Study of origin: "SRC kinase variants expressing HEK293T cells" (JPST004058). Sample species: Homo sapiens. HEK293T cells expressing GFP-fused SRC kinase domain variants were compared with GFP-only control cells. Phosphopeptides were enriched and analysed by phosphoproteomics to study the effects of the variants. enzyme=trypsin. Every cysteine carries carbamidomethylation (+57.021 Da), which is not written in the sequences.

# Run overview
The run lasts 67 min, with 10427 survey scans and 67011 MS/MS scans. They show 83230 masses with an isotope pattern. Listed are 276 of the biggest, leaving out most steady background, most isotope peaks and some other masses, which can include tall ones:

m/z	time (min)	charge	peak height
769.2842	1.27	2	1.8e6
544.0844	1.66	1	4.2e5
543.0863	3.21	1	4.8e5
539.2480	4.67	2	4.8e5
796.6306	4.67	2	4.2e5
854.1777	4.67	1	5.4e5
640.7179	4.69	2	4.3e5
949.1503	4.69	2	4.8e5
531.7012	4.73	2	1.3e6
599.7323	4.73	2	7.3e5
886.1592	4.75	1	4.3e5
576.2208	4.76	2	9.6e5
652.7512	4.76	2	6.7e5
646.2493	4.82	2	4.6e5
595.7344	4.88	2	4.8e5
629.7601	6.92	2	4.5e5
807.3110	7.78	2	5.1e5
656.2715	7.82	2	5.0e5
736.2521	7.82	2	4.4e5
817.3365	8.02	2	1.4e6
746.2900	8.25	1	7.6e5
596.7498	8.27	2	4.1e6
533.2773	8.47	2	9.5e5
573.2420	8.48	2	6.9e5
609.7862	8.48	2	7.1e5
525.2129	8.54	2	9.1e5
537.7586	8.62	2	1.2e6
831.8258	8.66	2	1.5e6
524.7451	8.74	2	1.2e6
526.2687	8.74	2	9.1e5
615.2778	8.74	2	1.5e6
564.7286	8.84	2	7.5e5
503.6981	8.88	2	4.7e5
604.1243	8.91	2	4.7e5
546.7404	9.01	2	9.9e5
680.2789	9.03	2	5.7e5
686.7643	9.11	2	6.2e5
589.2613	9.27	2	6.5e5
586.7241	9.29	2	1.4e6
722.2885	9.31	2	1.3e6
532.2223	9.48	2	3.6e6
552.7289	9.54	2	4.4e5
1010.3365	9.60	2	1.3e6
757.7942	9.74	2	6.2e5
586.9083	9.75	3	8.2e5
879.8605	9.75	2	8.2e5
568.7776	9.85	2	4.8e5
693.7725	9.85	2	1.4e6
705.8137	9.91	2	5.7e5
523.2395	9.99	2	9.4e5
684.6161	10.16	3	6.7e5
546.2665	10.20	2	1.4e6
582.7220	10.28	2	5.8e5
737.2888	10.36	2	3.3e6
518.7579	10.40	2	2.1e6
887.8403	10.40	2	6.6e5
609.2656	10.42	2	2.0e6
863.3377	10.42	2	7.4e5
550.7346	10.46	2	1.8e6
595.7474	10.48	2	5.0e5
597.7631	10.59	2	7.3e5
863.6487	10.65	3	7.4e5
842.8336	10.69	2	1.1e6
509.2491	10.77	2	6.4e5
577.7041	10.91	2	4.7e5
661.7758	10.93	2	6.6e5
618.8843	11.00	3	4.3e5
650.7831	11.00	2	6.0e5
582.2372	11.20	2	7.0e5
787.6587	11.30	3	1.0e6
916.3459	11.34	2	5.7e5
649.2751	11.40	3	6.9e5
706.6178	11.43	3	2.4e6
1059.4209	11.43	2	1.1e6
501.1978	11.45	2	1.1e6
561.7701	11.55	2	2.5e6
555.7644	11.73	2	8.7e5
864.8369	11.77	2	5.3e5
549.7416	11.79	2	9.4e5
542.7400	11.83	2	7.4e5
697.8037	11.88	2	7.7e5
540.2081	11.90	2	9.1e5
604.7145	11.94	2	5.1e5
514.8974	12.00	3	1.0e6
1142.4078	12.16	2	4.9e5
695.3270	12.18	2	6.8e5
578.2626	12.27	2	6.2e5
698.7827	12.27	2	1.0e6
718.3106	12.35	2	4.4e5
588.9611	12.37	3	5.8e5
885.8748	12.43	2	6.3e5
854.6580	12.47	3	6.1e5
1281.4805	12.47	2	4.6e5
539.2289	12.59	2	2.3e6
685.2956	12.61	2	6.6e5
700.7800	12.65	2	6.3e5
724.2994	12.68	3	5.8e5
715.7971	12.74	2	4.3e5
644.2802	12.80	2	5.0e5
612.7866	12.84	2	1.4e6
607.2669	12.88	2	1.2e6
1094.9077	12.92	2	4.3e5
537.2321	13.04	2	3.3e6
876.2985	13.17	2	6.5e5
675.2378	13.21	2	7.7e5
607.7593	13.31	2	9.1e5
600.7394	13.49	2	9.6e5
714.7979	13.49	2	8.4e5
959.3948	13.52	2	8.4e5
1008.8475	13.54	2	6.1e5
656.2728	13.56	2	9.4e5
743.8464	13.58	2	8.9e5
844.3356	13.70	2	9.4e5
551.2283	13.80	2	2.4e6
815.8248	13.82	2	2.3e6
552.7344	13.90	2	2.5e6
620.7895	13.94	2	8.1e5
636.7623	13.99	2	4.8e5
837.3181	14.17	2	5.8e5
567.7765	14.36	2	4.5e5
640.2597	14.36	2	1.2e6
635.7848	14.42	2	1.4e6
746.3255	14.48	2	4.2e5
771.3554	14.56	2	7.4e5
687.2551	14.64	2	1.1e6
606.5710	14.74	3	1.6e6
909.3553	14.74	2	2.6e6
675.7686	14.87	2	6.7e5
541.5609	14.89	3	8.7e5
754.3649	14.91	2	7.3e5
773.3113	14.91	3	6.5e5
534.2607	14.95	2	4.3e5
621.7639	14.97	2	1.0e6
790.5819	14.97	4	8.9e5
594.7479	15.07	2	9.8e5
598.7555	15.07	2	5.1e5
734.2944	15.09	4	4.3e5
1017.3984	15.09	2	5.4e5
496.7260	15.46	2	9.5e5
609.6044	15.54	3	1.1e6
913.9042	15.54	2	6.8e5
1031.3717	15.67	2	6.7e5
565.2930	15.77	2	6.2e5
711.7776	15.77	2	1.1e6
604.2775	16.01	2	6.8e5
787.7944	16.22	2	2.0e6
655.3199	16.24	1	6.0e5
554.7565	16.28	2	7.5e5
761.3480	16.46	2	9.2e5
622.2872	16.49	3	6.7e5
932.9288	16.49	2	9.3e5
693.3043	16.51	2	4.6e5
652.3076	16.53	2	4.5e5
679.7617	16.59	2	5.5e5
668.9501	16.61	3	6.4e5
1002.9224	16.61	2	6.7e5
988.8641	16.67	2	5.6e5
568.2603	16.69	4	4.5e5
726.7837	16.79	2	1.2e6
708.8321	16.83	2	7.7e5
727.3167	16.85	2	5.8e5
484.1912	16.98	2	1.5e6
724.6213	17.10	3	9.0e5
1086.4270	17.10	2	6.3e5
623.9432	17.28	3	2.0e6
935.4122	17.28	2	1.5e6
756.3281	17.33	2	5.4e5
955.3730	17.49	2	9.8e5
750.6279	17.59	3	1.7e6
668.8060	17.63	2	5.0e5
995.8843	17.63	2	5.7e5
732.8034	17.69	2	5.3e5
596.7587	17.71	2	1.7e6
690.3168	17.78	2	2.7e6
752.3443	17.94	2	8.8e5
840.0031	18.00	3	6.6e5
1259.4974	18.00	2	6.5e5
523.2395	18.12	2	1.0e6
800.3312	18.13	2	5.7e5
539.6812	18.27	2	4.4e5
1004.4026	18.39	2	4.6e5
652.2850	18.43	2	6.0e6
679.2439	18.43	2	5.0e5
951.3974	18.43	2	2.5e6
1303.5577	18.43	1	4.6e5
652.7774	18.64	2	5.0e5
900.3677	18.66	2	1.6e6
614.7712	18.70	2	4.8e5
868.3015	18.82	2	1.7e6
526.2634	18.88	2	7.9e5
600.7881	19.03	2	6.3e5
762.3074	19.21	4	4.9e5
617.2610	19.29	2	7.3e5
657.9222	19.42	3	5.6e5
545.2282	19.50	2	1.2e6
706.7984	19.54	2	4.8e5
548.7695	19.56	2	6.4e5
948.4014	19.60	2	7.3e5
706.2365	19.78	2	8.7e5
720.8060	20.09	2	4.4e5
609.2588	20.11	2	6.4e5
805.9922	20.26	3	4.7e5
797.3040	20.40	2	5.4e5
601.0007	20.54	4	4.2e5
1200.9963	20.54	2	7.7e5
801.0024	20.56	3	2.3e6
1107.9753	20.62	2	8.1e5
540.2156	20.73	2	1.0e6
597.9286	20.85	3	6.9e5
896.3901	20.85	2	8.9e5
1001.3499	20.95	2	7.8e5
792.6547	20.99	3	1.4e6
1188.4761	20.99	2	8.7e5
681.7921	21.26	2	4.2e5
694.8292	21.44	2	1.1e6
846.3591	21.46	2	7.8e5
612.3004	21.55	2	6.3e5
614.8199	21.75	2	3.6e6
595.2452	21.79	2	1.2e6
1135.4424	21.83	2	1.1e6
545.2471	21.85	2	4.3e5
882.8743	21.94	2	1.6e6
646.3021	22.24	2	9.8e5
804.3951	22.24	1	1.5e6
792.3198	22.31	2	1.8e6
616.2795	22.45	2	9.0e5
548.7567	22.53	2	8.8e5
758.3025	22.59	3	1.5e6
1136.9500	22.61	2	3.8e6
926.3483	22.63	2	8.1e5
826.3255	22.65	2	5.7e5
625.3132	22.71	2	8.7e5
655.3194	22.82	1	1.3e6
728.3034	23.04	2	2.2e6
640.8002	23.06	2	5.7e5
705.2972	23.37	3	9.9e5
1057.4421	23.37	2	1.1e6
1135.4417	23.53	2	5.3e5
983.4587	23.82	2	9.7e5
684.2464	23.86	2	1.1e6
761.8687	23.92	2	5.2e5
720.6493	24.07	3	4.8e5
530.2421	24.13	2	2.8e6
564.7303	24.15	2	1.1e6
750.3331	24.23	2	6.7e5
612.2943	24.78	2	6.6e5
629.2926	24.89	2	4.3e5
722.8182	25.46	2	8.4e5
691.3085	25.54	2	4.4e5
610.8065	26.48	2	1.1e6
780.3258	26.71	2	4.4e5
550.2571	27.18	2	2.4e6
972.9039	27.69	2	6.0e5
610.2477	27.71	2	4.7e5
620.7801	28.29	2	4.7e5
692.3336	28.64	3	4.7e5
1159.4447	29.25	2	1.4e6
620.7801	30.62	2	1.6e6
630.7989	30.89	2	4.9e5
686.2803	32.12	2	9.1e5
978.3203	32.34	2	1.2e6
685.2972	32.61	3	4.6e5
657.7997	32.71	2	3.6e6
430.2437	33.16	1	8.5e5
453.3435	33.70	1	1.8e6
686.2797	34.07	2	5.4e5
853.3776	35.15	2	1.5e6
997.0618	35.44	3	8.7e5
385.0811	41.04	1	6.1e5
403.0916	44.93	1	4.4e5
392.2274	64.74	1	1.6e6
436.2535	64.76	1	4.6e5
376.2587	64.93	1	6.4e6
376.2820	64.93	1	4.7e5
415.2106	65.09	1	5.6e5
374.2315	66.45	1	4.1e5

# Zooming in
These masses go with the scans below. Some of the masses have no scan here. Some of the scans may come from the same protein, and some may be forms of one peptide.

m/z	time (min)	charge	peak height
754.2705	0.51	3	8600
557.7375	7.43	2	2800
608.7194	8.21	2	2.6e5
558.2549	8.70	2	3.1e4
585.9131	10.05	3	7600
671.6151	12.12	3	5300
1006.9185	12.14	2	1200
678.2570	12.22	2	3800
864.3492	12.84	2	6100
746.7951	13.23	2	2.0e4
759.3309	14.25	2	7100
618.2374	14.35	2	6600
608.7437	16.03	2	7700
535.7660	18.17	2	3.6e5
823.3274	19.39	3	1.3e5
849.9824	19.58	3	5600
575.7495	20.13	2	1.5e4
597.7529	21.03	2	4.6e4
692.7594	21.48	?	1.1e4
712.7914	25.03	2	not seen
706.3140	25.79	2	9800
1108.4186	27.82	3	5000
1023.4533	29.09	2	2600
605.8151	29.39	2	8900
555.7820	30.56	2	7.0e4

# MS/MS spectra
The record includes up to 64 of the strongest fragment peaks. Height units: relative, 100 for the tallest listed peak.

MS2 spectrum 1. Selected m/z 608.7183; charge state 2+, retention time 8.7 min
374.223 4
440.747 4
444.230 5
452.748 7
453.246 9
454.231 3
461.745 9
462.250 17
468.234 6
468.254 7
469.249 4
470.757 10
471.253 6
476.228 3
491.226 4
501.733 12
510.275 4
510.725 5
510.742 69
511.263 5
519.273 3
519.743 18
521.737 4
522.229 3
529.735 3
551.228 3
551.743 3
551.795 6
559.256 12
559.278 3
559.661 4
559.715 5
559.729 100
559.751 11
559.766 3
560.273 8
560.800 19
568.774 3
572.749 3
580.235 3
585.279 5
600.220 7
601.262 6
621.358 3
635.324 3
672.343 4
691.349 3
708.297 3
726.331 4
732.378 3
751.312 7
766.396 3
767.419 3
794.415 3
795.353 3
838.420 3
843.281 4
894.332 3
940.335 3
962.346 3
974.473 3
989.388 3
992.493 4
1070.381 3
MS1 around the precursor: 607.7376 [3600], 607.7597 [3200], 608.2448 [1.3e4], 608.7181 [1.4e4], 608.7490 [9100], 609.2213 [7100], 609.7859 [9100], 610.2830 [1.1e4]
Possible identities: no peptide assigned

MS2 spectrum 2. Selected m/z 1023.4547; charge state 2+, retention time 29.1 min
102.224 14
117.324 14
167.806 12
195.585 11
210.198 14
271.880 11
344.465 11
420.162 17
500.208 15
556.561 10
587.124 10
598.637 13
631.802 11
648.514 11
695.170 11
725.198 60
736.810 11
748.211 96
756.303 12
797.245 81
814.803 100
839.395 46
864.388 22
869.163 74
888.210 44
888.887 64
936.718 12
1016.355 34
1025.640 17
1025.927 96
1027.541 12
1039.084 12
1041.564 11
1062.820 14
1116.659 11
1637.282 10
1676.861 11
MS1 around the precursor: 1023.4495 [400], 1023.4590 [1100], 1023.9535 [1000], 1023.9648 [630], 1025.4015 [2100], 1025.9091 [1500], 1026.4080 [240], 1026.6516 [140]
Possible identities: none found

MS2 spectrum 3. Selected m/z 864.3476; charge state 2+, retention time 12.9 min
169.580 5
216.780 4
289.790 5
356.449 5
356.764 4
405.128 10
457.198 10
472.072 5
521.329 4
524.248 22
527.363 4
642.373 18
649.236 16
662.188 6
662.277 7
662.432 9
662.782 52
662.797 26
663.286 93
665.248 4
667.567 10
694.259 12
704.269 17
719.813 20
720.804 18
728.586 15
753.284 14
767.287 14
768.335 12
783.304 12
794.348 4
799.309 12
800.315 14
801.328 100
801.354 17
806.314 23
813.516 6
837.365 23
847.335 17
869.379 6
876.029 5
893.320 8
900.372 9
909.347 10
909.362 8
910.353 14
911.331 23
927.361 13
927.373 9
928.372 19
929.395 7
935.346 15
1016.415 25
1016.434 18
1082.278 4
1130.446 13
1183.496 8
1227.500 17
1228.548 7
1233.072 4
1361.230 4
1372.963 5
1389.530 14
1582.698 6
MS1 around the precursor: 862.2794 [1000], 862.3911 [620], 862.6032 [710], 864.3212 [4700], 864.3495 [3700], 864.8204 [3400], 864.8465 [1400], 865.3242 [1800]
Possible identities:
1. ECNPPNSQPASY[Phospho]QR | secure
Interpreted peaks:
| m/z | ion |
|---|---|
| 524.248 | PPNSQ internal |
| 662.782 | y11 2+ |
| 694.259 | b6-H2O |
| 704.269 | y5 |
| 719.813 | y12 2+ |
| 783.304 | y6-H2O |
| 799.309 | b7 |
| 801.328 | y6 |
| 909.347 | b8-H2O |
| 910.353 | b8-NH3 |
| 927.361 | b8 |
| 929.395 | y7 |
| 1016.415 | y8 |
| 1130.446 | y9 |
| 1227.500 | y10 |

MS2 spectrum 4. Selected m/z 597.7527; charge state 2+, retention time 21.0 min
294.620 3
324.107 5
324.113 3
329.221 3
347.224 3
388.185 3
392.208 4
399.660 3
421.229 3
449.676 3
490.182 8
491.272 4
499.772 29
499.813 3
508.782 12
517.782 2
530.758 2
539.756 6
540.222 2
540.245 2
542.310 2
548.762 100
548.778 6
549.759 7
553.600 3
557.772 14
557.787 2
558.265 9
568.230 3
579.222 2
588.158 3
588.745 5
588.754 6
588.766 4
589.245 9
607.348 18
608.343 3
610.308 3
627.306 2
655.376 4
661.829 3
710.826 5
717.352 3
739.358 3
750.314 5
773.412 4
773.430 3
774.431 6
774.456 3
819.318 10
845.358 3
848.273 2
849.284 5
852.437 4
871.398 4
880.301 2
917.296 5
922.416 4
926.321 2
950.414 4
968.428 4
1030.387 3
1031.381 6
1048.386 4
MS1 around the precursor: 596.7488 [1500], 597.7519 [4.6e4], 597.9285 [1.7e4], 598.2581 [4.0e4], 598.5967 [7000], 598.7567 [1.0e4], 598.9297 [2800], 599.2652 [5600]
Possible identities:
1. RS[Phospho]PS[Phospho]PYSLK | secure
Interpreted peaks:
| m/z | ion |
|---|---|
| 324.107 | b2 |
| 329.221 | y3-H2O |
| 347.224 | y3 |
| 490.182 | b4-H3PO4 |
| 548.762 | parent-H3PO4 2+ |
| 588.158 | b4 |
| 588.745 | parent-H2O 2+ |
| 589.245 | parent-NH3 2+ |
| 607.348 | y5 |
| 773.412 | y7-H3PO4 |
| 848.273 | b6 |
| 871.398 | y7 |
| 917.296 | b7-H2O |
| 950.414 | b8-H3PO4 |
| 1030.387 | b8-H2O |
| 1048.386 | b8 |

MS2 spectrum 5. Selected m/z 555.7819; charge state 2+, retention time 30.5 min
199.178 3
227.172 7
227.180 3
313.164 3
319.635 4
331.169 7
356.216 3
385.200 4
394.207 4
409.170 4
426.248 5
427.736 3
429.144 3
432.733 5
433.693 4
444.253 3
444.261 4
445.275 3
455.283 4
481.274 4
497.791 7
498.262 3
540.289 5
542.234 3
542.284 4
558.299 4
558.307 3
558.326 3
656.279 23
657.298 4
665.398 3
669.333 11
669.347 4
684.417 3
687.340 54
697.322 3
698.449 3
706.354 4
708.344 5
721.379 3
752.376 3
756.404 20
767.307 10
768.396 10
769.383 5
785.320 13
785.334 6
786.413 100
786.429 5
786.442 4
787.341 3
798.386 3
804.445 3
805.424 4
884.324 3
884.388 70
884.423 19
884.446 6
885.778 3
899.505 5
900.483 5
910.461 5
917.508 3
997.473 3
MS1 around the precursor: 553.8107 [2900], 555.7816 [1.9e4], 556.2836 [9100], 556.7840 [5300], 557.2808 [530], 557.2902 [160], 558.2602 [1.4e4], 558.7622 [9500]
Possible identities:
1. LIVENLSS[Phospho]R | uncertain
2. LIVENLS[Phospho]SR | uncertain
The doubt is over which residue is modified.
Interpreted peaks under the best match:
| m/z | ion |
|---|---|
| 199.178 | a2 |
| 227.172 | b2 |
| 319.635 | y5-H2O 2+ |
| 331.169 | y3-H3PO4 |
| 429.144 | y3 |
| 433.693 | y7-H2O 2+ |
| 444.253 | y4-H3PO4 |
| 455.283 | b4 |
| 542.234 | y4 |
| 558.299 | y5-H3PO4 |
| 656.279 | y5 |
| 687.340 | y6-H3PO4 |
| 767.307 | y6-H2O |
| 785.320 | y6 |
| 786.413 | y7-H3PO4 |
| 884.388 | y7 |
| 899.505 | y8-H3PO4 |
| 997.473 | y8 |

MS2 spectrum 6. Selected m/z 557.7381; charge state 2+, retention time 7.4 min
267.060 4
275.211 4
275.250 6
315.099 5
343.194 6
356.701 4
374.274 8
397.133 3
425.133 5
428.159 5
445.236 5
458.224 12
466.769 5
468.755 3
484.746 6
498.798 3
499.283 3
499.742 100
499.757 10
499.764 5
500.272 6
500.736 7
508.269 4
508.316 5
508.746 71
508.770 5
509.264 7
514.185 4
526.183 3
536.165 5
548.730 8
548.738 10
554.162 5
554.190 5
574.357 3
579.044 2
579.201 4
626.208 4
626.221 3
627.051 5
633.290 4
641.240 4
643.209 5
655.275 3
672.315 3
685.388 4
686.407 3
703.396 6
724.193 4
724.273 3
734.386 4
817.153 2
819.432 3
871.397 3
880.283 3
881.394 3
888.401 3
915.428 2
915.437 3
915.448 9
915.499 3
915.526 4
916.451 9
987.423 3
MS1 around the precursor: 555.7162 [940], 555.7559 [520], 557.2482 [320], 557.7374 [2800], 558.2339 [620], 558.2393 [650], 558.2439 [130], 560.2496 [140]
Possible identities:
1. ES[Phospho]DEEAVKK | uncertain
Interpreted peaks:
| m/z | ion |
|---|---|
| 275.211 | y2 |
| 343.194 | y6-H2O 2+ |
| 374.274 | y3 |
| 508.746 | parent-H3PO4 2+ |
| 548.730 | parent-H2O 2+ |
| 574.357 | y5 |
| 643.209 | b6-H3PO4 |
| 685.388 | y6-H2O |
| 703.396 | y6 |

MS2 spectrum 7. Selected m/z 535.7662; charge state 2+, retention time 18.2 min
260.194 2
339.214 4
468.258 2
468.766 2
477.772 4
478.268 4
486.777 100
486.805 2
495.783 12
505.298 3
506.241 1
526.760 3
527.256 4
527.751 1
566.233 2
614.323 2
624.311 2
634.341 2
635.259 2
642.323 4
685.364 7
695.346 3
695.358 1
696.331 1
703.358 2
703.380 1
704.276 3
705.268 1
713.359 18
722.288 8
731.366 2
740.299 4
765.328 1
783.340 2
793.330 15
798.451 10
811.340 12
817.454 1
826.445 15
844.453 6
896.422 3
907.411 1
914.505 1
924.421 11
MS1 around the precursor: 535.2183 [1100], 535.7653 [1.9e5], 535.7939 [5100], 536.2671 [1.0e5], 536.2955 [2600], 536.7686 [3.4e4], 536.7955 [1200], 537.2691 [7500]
Possible identities:
1. RLS[Phospho]ESSALK | secure
Interpreted peaks:
| m/z | ion |
|---|---|
| 260.194 | y2 |
| 339.214 | b3-H3PO4 |
| 468.258 | b4-H3PO4 |
| 486.777 | parent-H3PO4 2+ |
| 505.298 | y5 |
| 526.760 | parent-H2O 2+ |
| 527.256 | parent-NH3 2+ |
| 566.233 | b4 |
| 634.341 | y6 |
| 635.259 | b5-H2O |
| 642.323 | b6-H3PO4 |
| 703.358 | y7-H3PO4 |
| 713.359 | b7-H3PO4 |
| 722.288 | b6-H2O |
| 740.299 | b6 |
| 783.340 | a7 |
| 793.330 | b7-H2O |
| 811.340 | b7 |
| 826.445 | b8-H3PO4 |
| 896.422 | y8-H2O |
| 924.421 | b8 |

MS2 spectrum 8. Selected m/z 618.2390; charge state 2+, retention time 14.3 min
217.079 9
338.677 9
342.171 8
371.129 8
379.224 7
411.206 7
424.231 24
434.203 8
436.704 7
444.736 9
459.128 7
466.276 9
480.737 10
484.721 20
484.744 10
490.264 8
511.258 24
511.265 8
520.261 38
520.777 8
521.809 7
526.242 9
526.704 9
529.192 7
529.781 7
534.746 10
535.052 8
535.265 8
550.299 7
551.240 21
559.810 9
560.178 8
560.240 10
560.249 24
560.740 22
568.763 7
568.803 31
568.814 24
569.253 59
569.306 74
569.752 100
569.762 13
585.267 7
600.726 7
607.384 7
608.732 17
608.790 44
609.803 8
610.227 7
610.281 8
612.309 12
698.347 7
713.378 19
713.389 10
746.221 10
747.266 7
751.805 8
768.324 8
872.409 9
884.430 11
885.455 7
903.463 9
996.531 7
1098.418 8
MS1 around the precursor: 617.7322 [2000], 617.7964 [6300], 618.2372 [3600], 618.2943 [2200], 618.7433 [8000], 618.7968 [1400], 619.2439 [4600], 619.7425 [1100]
Possible identities:
1. HSSSVSLS[Phospho]S[Phospho]GK | uncertain
2. HS[Phospho]SS[Phospho]VSLSSGK | outside chance
3. HS[Phospho]S[Phospho]SVSLSSGK | outside chance
4. HS[Phospho]SSVS[Phospho]LSSGK | outside chance
The doubt is over which residue is modified.
Interpreted peaks under the best match:
| m/z | ion |
|---|---|
| 371.129 | y3 |
| 569.253 | parent-H3PO4 2+ |
| 585.267 | b6 |
| 698.347 | b7 |
| 1098.418 | y10 |

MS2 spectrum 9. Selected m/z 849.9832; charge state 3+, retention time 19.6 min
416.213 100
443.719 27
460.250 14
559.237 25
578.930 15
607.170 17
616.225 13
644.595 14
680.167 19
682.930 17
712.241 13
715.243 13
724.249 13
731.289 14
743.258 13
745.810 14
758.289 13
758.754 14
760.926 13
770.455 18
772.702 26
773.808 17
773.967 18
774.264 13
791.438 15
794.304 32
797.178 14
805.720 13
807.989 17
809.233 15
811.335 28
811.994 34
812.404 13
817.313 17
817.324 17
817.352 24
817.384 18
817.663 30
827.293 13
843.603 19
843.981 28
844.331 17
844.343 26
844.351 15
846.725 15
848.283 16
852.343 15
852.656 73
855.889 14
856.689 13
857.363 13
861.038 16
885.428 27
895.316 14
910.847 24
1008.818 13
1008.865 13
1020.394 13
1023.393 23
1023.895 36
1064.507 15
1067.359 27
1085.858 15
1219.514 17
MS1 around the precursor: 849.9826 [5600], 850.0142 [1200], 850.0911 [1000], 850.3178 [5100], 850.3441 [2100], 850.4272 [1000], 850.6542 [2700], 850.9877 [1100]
Possible identities:
1. EEDEPEERS[Phospho]GDET[Phospho]PGSEVPGDK | uncertain
Interpreted peaks:
| m/z | ion |
|---|---|
| 416.213 | y4 |
| 758.754 | y14-H2O 2+ |
| 817.324 | parent-H3PO4 3+ |
| 817.663 | parent-H3PO4 3+ 13C |
| 843.981 | parent-H2O 3+ |
| 885.428 | y9 |
| 1008.818 | b17-NH3 2+ |
| 1023.393 | y18 2+ |
| 1023.895 | y18 2+ 13C |

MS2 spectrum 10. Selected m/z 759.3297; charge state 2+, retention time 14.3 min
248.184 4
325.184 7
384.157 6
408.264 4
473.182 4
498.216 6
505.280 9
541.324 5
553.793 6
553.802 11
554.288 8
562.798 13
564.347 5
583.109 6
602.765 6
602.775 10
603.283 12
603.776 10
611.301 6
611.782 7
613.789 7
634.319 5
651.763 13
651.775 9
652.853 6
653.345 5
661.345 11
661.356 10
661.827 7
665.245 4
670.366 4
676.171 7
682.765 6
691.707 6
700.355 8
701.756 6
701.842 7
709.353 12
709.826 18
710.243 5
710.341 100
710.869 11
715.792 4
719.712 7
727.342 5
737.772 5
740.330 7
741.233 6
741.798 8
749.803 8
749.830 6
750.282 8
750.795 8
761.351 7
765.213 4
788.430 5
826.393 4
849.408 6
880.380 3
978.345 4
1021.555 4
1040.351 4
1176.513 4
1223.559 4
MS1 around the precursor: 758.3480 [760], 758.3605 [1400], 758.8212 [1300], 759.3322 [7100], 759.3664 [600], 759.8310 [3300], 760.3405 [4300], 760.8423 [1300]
Possible identities:
1. SKPNLPS[Phospho]ESRS[Phospho]R | outside chance
2. SKPNLPS[Phospho]ES[Phospho]RSR | outside chance
3. SKPNLPSES[Phospho]RS[Phospho]R | outside chance
4. S[Phospho]KPNLPS[Phospho]ESRSR | outside chance
The doubt is over which residue is modified.
Interpreted peaks under the best match:
| m/z | ion |
|---|---|
| 325.184 | PNL internal |
| 498.216 | y3 |
| 602.775 | y10-H3PO4 2+ |
| 651.763 | y10 2+ |
| 710.341 | parent-H3PO4 2+ |
| 880.380 | y7-H3PO4 |
| 978.345 | y7 |

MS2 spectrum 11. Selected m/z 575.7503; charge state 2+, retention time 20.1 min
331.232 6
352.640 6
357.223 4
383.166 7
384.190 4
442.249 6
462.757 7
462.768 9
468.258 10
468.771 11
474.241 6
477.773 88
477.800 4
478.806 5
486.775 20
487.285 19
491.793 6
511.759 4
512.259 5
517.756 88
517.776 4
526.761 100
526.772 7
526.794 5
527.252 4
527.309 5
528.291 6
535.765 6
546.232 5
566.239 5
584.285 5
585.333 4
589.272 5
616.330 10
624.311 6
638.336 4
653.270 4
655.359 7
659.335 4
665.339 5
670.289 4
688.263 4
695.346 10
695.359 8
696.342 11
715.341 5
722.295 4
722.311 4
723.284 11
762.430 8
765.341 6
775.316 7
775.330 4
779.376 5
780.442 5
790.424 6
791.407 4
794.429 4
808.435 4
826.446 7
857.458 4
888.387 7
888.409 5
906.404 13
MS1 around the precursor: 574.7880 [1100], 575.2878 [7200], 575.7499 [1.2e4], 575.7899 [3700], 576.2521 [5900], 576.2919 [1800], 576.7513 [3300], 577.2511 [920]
Possible identities:
1. RLS[Phospho]ESS[Phospho]ALK | probable
2. RLS[Phospho]ES[Phospho]SALK | outside chance
The doubt is over which residue is modified.
Interpreted peaks under the best match:
| m/z | ion |
|---|---|
| 331.232 | y3 |
| 468.258 | b4-H3PO4 |
| 487.285 | y5-H3PO4 |
| 526.761 | parent-H3PO4 2+ |
| 566.239 | b4 |
| 616.330 | y6-H3PO4 |
| 653.270 | b5 |
| 722.295 | b6-H3PO4 |
| 906.404 | b8-H3PO4 |

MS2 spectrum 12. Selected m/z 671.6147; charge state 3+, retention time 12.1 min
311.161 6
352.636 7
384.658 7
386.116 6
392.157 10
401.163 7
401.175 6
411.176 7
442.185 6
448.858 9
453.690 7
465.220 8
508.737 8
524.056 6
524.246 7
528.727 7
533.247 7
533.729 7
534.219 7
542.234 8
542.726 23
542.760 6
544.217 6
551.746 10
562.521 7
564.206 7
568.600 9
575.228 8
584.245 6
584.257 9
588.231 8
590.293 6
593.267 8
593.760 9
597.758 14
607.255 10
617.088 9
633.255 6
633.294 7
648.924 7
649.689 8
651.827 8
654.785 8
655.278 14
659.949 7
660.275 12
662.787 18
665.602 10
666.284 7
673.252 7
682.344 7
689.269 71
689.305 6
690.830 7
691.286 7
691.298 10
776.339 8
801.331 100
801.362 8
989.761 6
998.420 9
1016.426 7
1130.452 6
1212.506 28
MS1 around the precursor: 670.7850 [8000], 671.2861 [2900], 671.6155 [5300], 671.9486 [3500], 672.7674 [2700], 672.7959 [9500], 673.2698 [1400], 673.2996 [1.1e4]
Against scan 3, this peptide measures about 285.14 Da heavier. The peaks in common include that scan's y6, y8, y9 and y11 2+. Moved by the same mass: that scan's b8 to 1212.506 (b10 here).
Possible identities:
1. ERECNPPNSQPASY[Phospho]QR | probable
Interpreted peaks:
| m/z | ion |
|---|---|
| 352.636 | y5 2+ |
| 384.658 | b6-H2O 2+ |
| 392.157 | y6-H2O 2+ |
| 401.163 | y6 2+ |
| 442.185 | b7 2+ |
| 524.246 | PPNSQ internal |
| 533.729 | b9-H2O 2+ |
| 534.219 | b9-NH3 2+ |
| 542.726 | b9 2+ |
| 575.228 | b4 |
| 597.758 | b10-H2O 2+ |
| 655.278 | b11 2+ |
| 662.787 | y11 2+ |
| 665.602 | parent-H2O 3+ |
| 689.269 | b5 |
| 801.331 | y6 |
| 998.420 | y8-H2O |
| 1016.426 | y8 |
| 1130.452 | y9 |
| 1212.506 | b10 |

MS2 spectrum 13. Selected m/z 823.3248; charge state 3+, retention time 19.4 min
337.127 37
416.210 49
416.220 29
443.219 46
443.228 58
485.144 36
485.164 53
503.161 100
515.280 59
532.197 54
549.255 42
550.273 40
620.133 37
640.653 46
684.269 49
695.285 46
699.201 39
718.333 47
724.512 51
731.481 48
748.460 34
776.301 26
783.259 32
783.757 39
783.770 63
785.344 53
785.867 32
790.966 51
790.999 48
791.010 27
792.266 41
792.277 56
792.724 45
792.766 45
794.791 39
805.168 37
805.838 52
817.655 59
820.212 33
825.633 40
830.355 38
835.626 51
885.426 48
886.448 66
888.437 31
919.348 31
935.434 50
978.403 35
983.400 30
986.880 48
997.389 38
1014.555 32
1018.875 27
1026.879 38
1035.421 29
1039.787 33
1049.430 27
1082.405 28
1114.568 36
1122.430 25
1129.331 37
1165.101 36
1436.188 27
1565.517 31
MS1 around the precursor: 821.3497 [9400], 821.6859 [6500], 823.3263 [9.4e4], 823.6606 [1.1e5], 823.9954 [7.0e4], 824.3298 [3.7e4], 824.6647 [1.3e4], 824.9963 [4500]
Possible identities:
1. EEDEPEERS[Phospho]GDETPGSEVPGDK | outside chance
2. EEDEPEERSGDET[Phospho]PGSEVPGDK | outside chance
The doubt is over which residue is modified.
Interpreted peaks under the best match:
| m/z | ion |
|---|---|
| 416.210 | y4 |
| 443.219 | y9 2+ |
| 485.144 | b4-H2O |
| 503.161 | b4 |
| 515.280 | y5 |
| 549.255 | y11-H2O 2+ |
| 783.259 | b13-H2O 2+ |
| 783.757 | b13-NH3 2+ |
| 792.277 | b13 2+ |
| 805.838 | y15 2+ |
| 817.655 | parent-NH3 3+ |
| 885.426 | y9 |
| 983.400 | y18 2+ |
| 1026.879 | b18 2+ |
| 1565.517 | b13-H2O |

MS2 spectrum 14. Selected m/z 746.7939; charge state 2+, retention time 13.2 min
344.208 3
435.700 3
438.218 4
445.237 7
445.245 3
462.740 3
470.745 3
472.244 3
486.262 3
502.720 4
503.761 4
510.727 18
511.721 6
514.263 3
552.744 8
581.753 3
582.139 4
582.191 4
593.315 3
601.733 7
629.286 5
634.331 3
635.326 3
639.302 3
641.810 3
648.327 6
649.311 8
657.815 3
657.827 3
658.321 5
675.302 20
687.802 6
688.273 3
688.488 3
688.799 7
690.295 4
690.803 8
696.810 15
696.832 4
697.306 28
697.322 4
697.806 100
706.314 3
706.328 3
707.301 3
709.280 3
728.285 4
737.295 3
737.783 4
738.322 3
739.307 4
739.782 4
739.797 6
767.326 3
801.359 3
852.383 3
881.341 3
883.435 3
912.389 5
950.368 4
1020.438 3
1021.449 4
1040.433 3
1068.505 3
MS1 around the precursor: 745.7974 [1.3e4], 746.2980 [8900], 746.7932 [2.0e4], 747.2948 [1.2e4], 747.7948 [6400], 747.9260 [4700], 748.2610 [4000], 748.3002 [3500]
Possible identities:
1. RES[Phospho]EALDS[Phospho]PNSK | probable
Interpreted peaks:
| m/z | ion |
|---|---|
| 445.237 | y4 |
| 511.721 | y9-H2O 2+ |
| 514.263 | y5-H3PO4 |
| 582.191 | b4 |
| 629.286 | y6-H3PO4 |
| 697.806 | parent-H3PO4 2+ |
| 737.783 | parent-H2O 2+ |
| 881.341 | b7 |
| 950.368 | b8-H3PO4 |
| 1040.433 | y9 |

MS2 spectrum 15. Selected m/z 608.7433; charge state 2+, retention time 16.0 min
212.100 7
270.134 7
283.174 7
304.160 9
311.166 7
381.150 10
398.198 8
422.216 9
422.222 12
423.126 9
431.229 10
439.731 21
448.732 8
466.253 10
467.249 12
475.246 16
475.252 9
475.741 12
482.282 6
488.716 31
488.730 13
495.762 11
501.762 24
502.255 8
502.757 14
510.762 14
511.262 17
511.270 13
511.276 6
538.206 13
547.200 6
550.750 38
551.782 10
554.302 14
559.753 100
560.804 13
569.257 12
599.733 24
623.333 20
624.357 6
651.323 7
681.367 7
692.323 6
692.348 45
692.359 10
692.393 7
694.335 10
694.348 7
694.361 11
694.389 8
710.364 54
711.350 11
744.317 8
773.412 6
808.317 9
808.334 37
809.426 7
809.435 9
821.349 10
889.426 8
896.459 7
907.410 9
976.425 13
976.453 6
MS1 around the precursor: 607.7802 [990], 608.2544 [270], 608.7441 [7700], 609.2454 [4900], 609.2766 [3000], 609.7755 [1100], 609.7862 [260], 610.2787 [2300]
Possible identities:
1. AAS[Phospho]VSS[Phospho]LHER | secure
Interpreted peaks:
| m/z | ion |
|---|---|
| 212.100 | b3-H3PO4 |
| 304.160 | y2 |
| 311.166 | b4-H3PO4 |
| 398.198 | b5-H3PO4 |
| 488.716 | y8-H3PO4 2+ |
| 554.302 | y4 |
| 559.753 | parent-H3PO4 2+ |
| 599.733 | parent-H2O 2+ |
| 623.333 | y5-H3PO4 |
| 710.364 | y6-H3PO4 |
| 808.334 | y6 |
| 809.426 | y7-H3PO4 |
| 907.410 | y7 |
| 976.425 | y8-H3PO4 |

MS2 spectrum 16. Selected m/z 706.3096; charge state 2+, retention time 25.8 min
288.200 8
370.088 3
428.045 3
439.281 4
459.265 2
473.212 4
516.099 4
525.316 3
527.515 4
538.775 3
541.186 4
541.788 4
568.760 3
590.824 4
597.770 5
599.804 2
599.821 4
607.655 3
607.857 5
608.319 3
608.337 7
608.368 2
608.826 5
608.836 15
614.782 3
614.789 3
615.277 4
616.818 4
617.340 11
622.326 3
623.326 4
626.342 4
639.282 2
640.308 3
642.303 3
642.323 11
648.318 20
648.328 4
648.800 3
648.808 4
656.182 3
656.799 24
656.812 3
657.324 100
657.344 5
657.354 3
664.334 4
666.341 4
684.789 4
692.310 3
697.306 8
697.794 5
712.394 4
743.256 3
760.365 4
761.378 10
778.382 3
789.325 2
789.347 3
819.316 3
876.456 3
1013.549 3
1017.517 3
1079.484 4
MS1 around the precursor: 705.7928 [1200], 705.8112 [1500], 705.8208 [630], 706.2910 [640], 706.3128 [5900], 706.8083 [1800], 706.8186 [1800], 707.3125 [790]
Possible identities:
1. LRS[Phospho]VSS[Phospho]YGNIR | favoured
2. LRSVS[Phospho]S[Phospho]YGNIR | outside chance
The doubt is over which residue is modified.
Interpreted peaks under the best match:
| m/z | ion |
|---|---|
| 288.200 | y2 |
| 459.265 | y4 |
| 525.316 | b5-H3PO4 |
| 622.326 | y5 |
| 657.324 | parent-H3PO4 2+ |
| 692.310 | b6-H3PO4 |
| 697.306 | parent-H2O 2+ |
| 697.794 | parent-NH3 2+ |
| 778.382 | y7-H3PO4 |
| 789.325 | y6 |

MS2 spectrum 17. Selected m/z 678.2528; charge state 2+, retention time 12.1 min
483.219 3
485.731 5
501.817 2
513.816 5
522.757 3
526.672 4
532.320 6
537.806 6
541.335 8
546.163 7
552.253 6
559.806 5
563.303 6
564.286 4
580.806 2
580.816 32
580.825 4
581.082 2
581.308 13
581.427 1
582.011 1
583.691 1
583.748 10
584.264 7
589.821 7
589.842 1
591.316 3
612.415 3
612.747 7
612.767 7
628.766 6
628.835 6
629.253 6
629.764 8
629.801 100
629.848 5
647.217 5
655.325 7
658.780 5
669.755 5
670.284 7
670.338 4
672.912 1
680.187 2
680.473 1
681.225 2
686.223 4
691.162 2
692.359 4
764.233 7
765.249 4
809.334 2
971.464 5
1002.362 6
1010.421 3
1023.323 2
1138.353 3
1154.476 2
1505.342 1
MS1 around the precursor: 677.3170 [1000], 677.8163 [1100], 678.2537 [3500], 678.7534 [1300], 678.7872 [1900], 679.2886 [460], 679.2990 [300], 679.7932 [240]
Possible identities:
1. GCSEDHS[Phospho]GLDAK | probable
Interpreted peaks:
| m/z | ion |
|---|---|
| 629.253 | parent-H3PO4 2+ |
| 670.284 | y6 |
| 686.223 | b6 |
| 1023.323 | b9 |
| 1138.353 | b10 |

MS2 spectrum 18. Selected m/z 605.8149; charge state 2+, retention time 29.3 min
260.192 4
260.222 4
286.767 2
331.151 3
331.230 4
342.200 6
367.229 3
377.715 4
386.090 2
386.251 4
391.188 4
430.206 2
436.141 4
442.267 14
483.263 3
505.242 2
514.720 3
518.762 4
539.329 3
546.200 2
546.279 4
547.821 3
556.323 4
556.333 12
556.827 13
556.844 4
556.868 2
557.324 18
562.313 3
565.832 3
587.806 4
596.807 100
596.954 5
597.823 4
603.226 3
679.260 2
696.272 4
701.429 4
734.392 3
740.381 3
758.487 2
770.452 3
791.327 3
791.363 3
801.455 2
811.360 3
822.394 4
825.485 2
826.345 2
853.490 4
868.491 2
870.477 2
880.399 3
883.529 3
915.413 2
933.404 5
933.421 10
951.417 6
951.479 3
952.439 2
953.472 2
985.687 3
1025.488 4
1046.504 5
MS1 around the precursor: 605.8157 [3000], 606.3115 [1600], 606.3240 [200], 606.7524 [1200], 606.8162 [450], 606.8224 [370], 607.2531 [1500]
Possible identities:
1. ERSGVS[Phospho]LAALK | favoured
2. ERS[Phospho]GVSLAALK | outside chance
The doubt is over which residue is modified.
Interpreted peaks under the best match:
| m/z | ion |
|---|---|
| 260.192 | y2 |
| 331.230 | y3 |
| 430.206 | b4 |
| 556.827 | parent-H3PO4 2+ |
| 557.324 | parent-H3PO4 2+ 13C |
| 596.807 | parent-H2O 2+ |
| 696.272 | b6 |
| 791.327 | b7-H2O |
| 880.399 | b8 |
| 933.421 | b9-H2O |
| 951.417 | b9 |
| 1046.504 | b10-H2O |

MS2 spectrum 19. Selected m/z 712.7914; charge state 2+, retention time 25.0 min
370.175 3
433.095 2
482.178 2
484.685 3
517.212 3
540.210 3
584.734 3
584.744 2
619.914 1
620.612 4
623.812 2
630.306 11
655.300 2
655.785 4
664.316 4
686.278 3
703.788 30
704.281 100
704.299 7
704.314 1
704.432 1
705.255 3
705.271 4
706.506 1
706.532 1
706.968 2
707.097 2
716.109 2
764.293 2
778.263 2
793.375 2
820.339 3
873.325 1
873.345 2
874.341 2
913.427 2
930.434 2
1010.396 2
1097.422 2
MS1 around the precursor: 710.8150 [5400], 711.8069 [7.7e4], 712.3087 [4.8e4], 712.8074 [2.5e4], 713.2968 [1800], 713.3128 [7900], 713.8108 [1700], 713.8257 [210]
Possible identities:
1. QQASHY[Phospho]LY[Phospho]VR | favoured
2. QQAS[Phospho]HYLY[Phospho]VR | outside chance
The doubt is over which residue is modified.
Interpreted peaks under the best match:
| m/z | ion |
|---|---|
| 517.212 | y3 |
| 540.210 | y7-H2O 2+ |
| 584.734 | y8 2+ |
| 630.306 | y4 |
| 703.788 | parent-H2O 2+ |
| 704.281 | parent-NH3 2+ |
| 778.263 | b6-NH3 |
| 873.325 | y5 |
| 1010.396 | y6 |
| 1097.422 | y7 |

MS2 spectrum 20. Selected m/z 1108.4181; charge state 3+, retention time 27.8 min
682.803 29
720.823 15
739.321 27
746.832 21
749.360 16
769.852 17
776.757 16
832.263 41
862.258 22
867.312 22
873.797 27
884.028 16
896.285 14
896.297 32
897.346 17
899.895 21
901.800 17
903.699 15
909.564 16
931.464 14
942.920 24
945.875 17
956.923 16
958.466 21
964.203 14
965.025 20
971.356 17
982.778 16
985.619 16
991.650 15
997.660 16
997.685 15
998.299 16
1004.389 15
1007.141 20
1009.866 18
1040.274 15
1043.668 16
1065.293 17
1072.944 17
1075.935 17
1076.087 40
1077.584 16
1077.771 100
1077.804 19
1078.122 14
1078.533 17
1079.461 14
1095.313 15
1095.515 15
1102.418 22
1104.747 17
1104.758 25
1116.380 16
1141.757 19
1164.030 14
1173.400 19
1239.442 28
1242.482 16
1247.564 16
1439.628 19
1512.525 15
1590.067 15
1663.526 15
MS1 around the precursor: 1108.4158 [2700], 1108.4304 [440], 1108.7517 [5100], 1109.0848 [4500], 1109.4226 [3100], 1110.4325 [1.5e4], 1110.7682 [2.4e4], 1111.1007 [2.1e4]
Possible identities: not identified

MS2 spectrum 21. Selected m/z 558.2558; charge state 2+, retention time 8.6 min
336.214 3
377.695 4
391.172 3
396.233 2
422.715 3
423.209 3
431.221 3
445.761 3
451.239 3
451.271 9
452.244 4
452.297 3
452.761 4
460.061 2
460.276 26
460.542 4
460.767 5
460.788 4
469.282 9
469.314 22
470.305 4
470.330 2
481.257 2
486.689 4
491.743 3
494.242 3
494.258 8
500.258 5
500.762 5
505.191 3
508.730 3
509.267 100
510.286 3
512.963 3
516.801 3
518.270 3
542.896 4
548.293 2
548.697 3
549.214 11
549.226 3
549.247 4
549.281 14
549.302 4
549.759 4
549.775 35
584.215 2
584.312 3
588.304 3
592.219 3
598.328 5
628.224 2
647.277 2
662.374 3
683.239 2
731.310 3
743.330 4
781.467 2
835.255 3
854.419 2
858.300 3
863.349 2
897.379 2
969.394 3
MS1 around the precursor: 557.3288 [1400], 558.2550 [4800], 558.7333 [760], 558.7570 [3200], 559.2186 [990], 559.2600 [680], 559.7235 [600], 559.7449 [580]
Possible identities:
1. GVS[Phospho]RS[Phospho]PPKK | secure
Interpreted peaks:
| m/z | ion |
|---|---|
| 431.221 | y7-H3PO4 2+ |
| 469.314 | y4 |
| 509.267 | parent-H3PO4 2+ |
| 549.214 | b5-H3PO4 |
| 549.247 | parent-H2O 2+ |
| 743.330 | b7-H3PO4 |
| 969.394 | b8 |

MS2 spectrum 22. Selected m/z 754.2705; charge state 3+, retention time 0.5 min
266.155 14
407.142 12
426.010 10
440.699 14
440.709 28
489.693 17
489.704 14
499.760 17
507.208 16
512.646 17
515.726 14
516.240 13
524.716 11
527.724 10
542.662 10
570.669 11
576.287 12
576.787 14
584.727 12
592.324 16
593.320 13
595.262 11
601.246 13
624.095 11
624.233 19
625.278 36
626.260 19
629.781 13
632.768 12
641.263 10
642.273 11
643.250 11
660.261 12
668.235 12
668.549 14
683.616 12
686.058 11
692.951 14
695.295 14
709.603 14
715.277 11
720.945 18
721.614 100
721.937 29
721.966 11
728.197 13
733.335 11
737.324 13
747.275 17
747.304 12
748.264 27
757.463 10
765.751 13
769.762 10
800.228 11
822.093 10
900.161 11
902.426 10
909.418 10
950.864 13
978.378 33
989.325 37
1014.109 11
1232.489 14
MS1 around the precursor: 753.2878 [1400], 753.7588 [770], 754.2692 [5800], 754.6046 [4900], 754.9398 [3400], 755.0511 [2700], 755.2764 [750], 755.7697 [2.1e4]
Possible identities: unknown

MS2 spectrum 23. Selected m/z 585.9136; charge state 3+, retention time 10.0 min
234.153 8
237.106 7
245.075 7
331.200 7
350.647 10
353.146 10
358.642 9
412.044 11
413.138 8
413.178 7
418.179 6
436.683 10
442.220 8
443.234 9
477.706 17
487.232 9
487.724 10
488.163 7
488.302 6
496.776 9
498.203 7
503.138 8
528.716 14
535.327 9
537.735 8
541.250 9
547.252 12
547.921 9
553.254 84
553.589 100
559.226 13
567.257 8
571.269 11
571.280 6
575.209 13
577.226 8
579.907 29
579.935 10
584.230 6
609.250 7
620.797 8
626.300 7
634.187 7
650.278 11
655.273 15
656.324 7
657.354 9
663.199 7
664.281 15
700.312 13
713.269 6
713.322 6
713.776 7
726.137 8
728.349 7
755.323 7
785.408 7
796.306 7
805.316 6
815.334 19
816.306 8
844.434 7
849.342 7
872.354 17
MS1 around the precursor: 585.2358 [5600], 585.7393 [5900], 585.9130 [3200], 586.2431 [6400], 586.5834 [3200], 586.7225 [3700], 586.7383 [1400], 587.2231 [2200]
Possible identities:
1. EDSGDAEAHAFKS[Phospho]PSK | probable
Interpreted peaks:
| m/z | ion |
|---|---|
| 245.075 | b2 |
| 331.200 | y3 |
| 498.203 | y4 |
| 553.254 | parent-H3PO4 3+ |
| 553.589 | parent-H3PO4 3+ 13C |
| 575.209 | b6 |
| 579.907 | parent-H2O 3+ |
| 626.300 | y5 |
| 664.281 | b13-H3PO4 2+ |
| 713.269 | b13 2+ |
| 713.776 | b13 2+ 13C |
| 796.306 | b15-H2O 2+ |
| 805.316 | b15 2+ |

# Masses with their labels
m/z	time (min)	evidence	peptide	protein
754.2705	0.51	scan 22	not assigned	-
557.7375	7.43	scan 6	ES[Phospho]DEEAVKK (only a guess)	PRPF3, if the peptide is right
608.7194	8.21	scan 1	not assigned	-
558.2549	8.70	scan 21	GVS[Phospho]RS[Phospho]PPKK	SNIP1
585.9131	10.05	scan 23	EDSGDAEAHAFKS[Phospho]PSK	BRD7
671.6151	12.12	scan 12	ERECNPPNSQPASY[Phospho]QR	PPIG
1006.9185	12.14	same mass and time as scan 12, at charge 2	ERECNPPNSQPASY[Phospho]QR	PPIG
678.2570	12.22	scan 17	GCSEDHS[Phospho]GLDAK	PRRC2B
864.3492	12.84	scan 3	ECNPPNSQPASY[Phospho]QR	PPIG
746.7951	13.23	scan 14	RES[Phospho]EALDS[Phospho]PNSK	ATXN1L
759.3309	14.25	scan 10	SKPNLPS[Phospho]ESRS[Phospho]R (site uncertain)	SRSF4
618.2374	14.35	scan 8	HSSSVSLS[Phospho]S[Phospho]GK (only a guess)	SLAIN1, if the peptide is right
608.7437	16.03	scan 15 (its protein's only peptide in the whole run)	AAS[Phospho]VSS[Phospho]LHER	KIF1A (rests on one peptide)
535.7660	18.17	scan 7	RLS[Phospho]ESSALK	WRNIP1
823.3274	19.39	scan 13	EEDEPEERS[Phospho]GDETPGSEVPGDK (only a guess)	HNRNPUL2, if the peptide is right
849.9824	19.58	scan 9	EEDEPEERS[Phospho]GDET[Phospho]PGSEVPGDK (uncertain)	HNRNPUL2, if the peptide is right
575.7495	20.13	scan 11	RLS[Phospho]ESS[Phospho]ALK (site uncertain)	WRNIP1
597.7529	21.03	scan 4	RS[Phospho]PS[Phospho]PYSLK	BRPF3
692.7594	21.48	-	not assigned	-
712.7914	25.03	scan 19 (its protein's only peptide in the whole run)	QQASHY[Phospho]LY[Phospho]VR (site uncertain)	RRP7A (rests on one peptide)
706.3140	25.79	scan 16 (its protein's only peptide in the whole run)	LRS[Phospho]VSS[Phospho]YGNIR (site uncertain)	RPTOR (rests on one peptide)
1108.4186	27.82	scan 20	not assigned	-
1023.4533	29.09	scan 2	not assigned	-
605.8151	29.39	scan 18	ERSGVS[Phospho]LAALK (site uncertain)	H1-4 (or a close relative)
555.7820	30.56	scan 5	LIVENLSS[Phospho]R (site uncertain)	SRSF4 (or a close relative)

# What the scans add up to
- Scans 3 and 12: 2 peptides of Peptidyl-prolyl cis-trans isomerase G (PPIG, Q13427). These scans cover residues 307-322 of its 754 residues.
- Scans 5 and 10: 2 peptides of Serine/arginine-rich splicing factor 4 (SRSF4, Q08170). These scans cover residues 106-114 and 450-461 of its 494 residues. 1 of the peptides could also come from a close relative.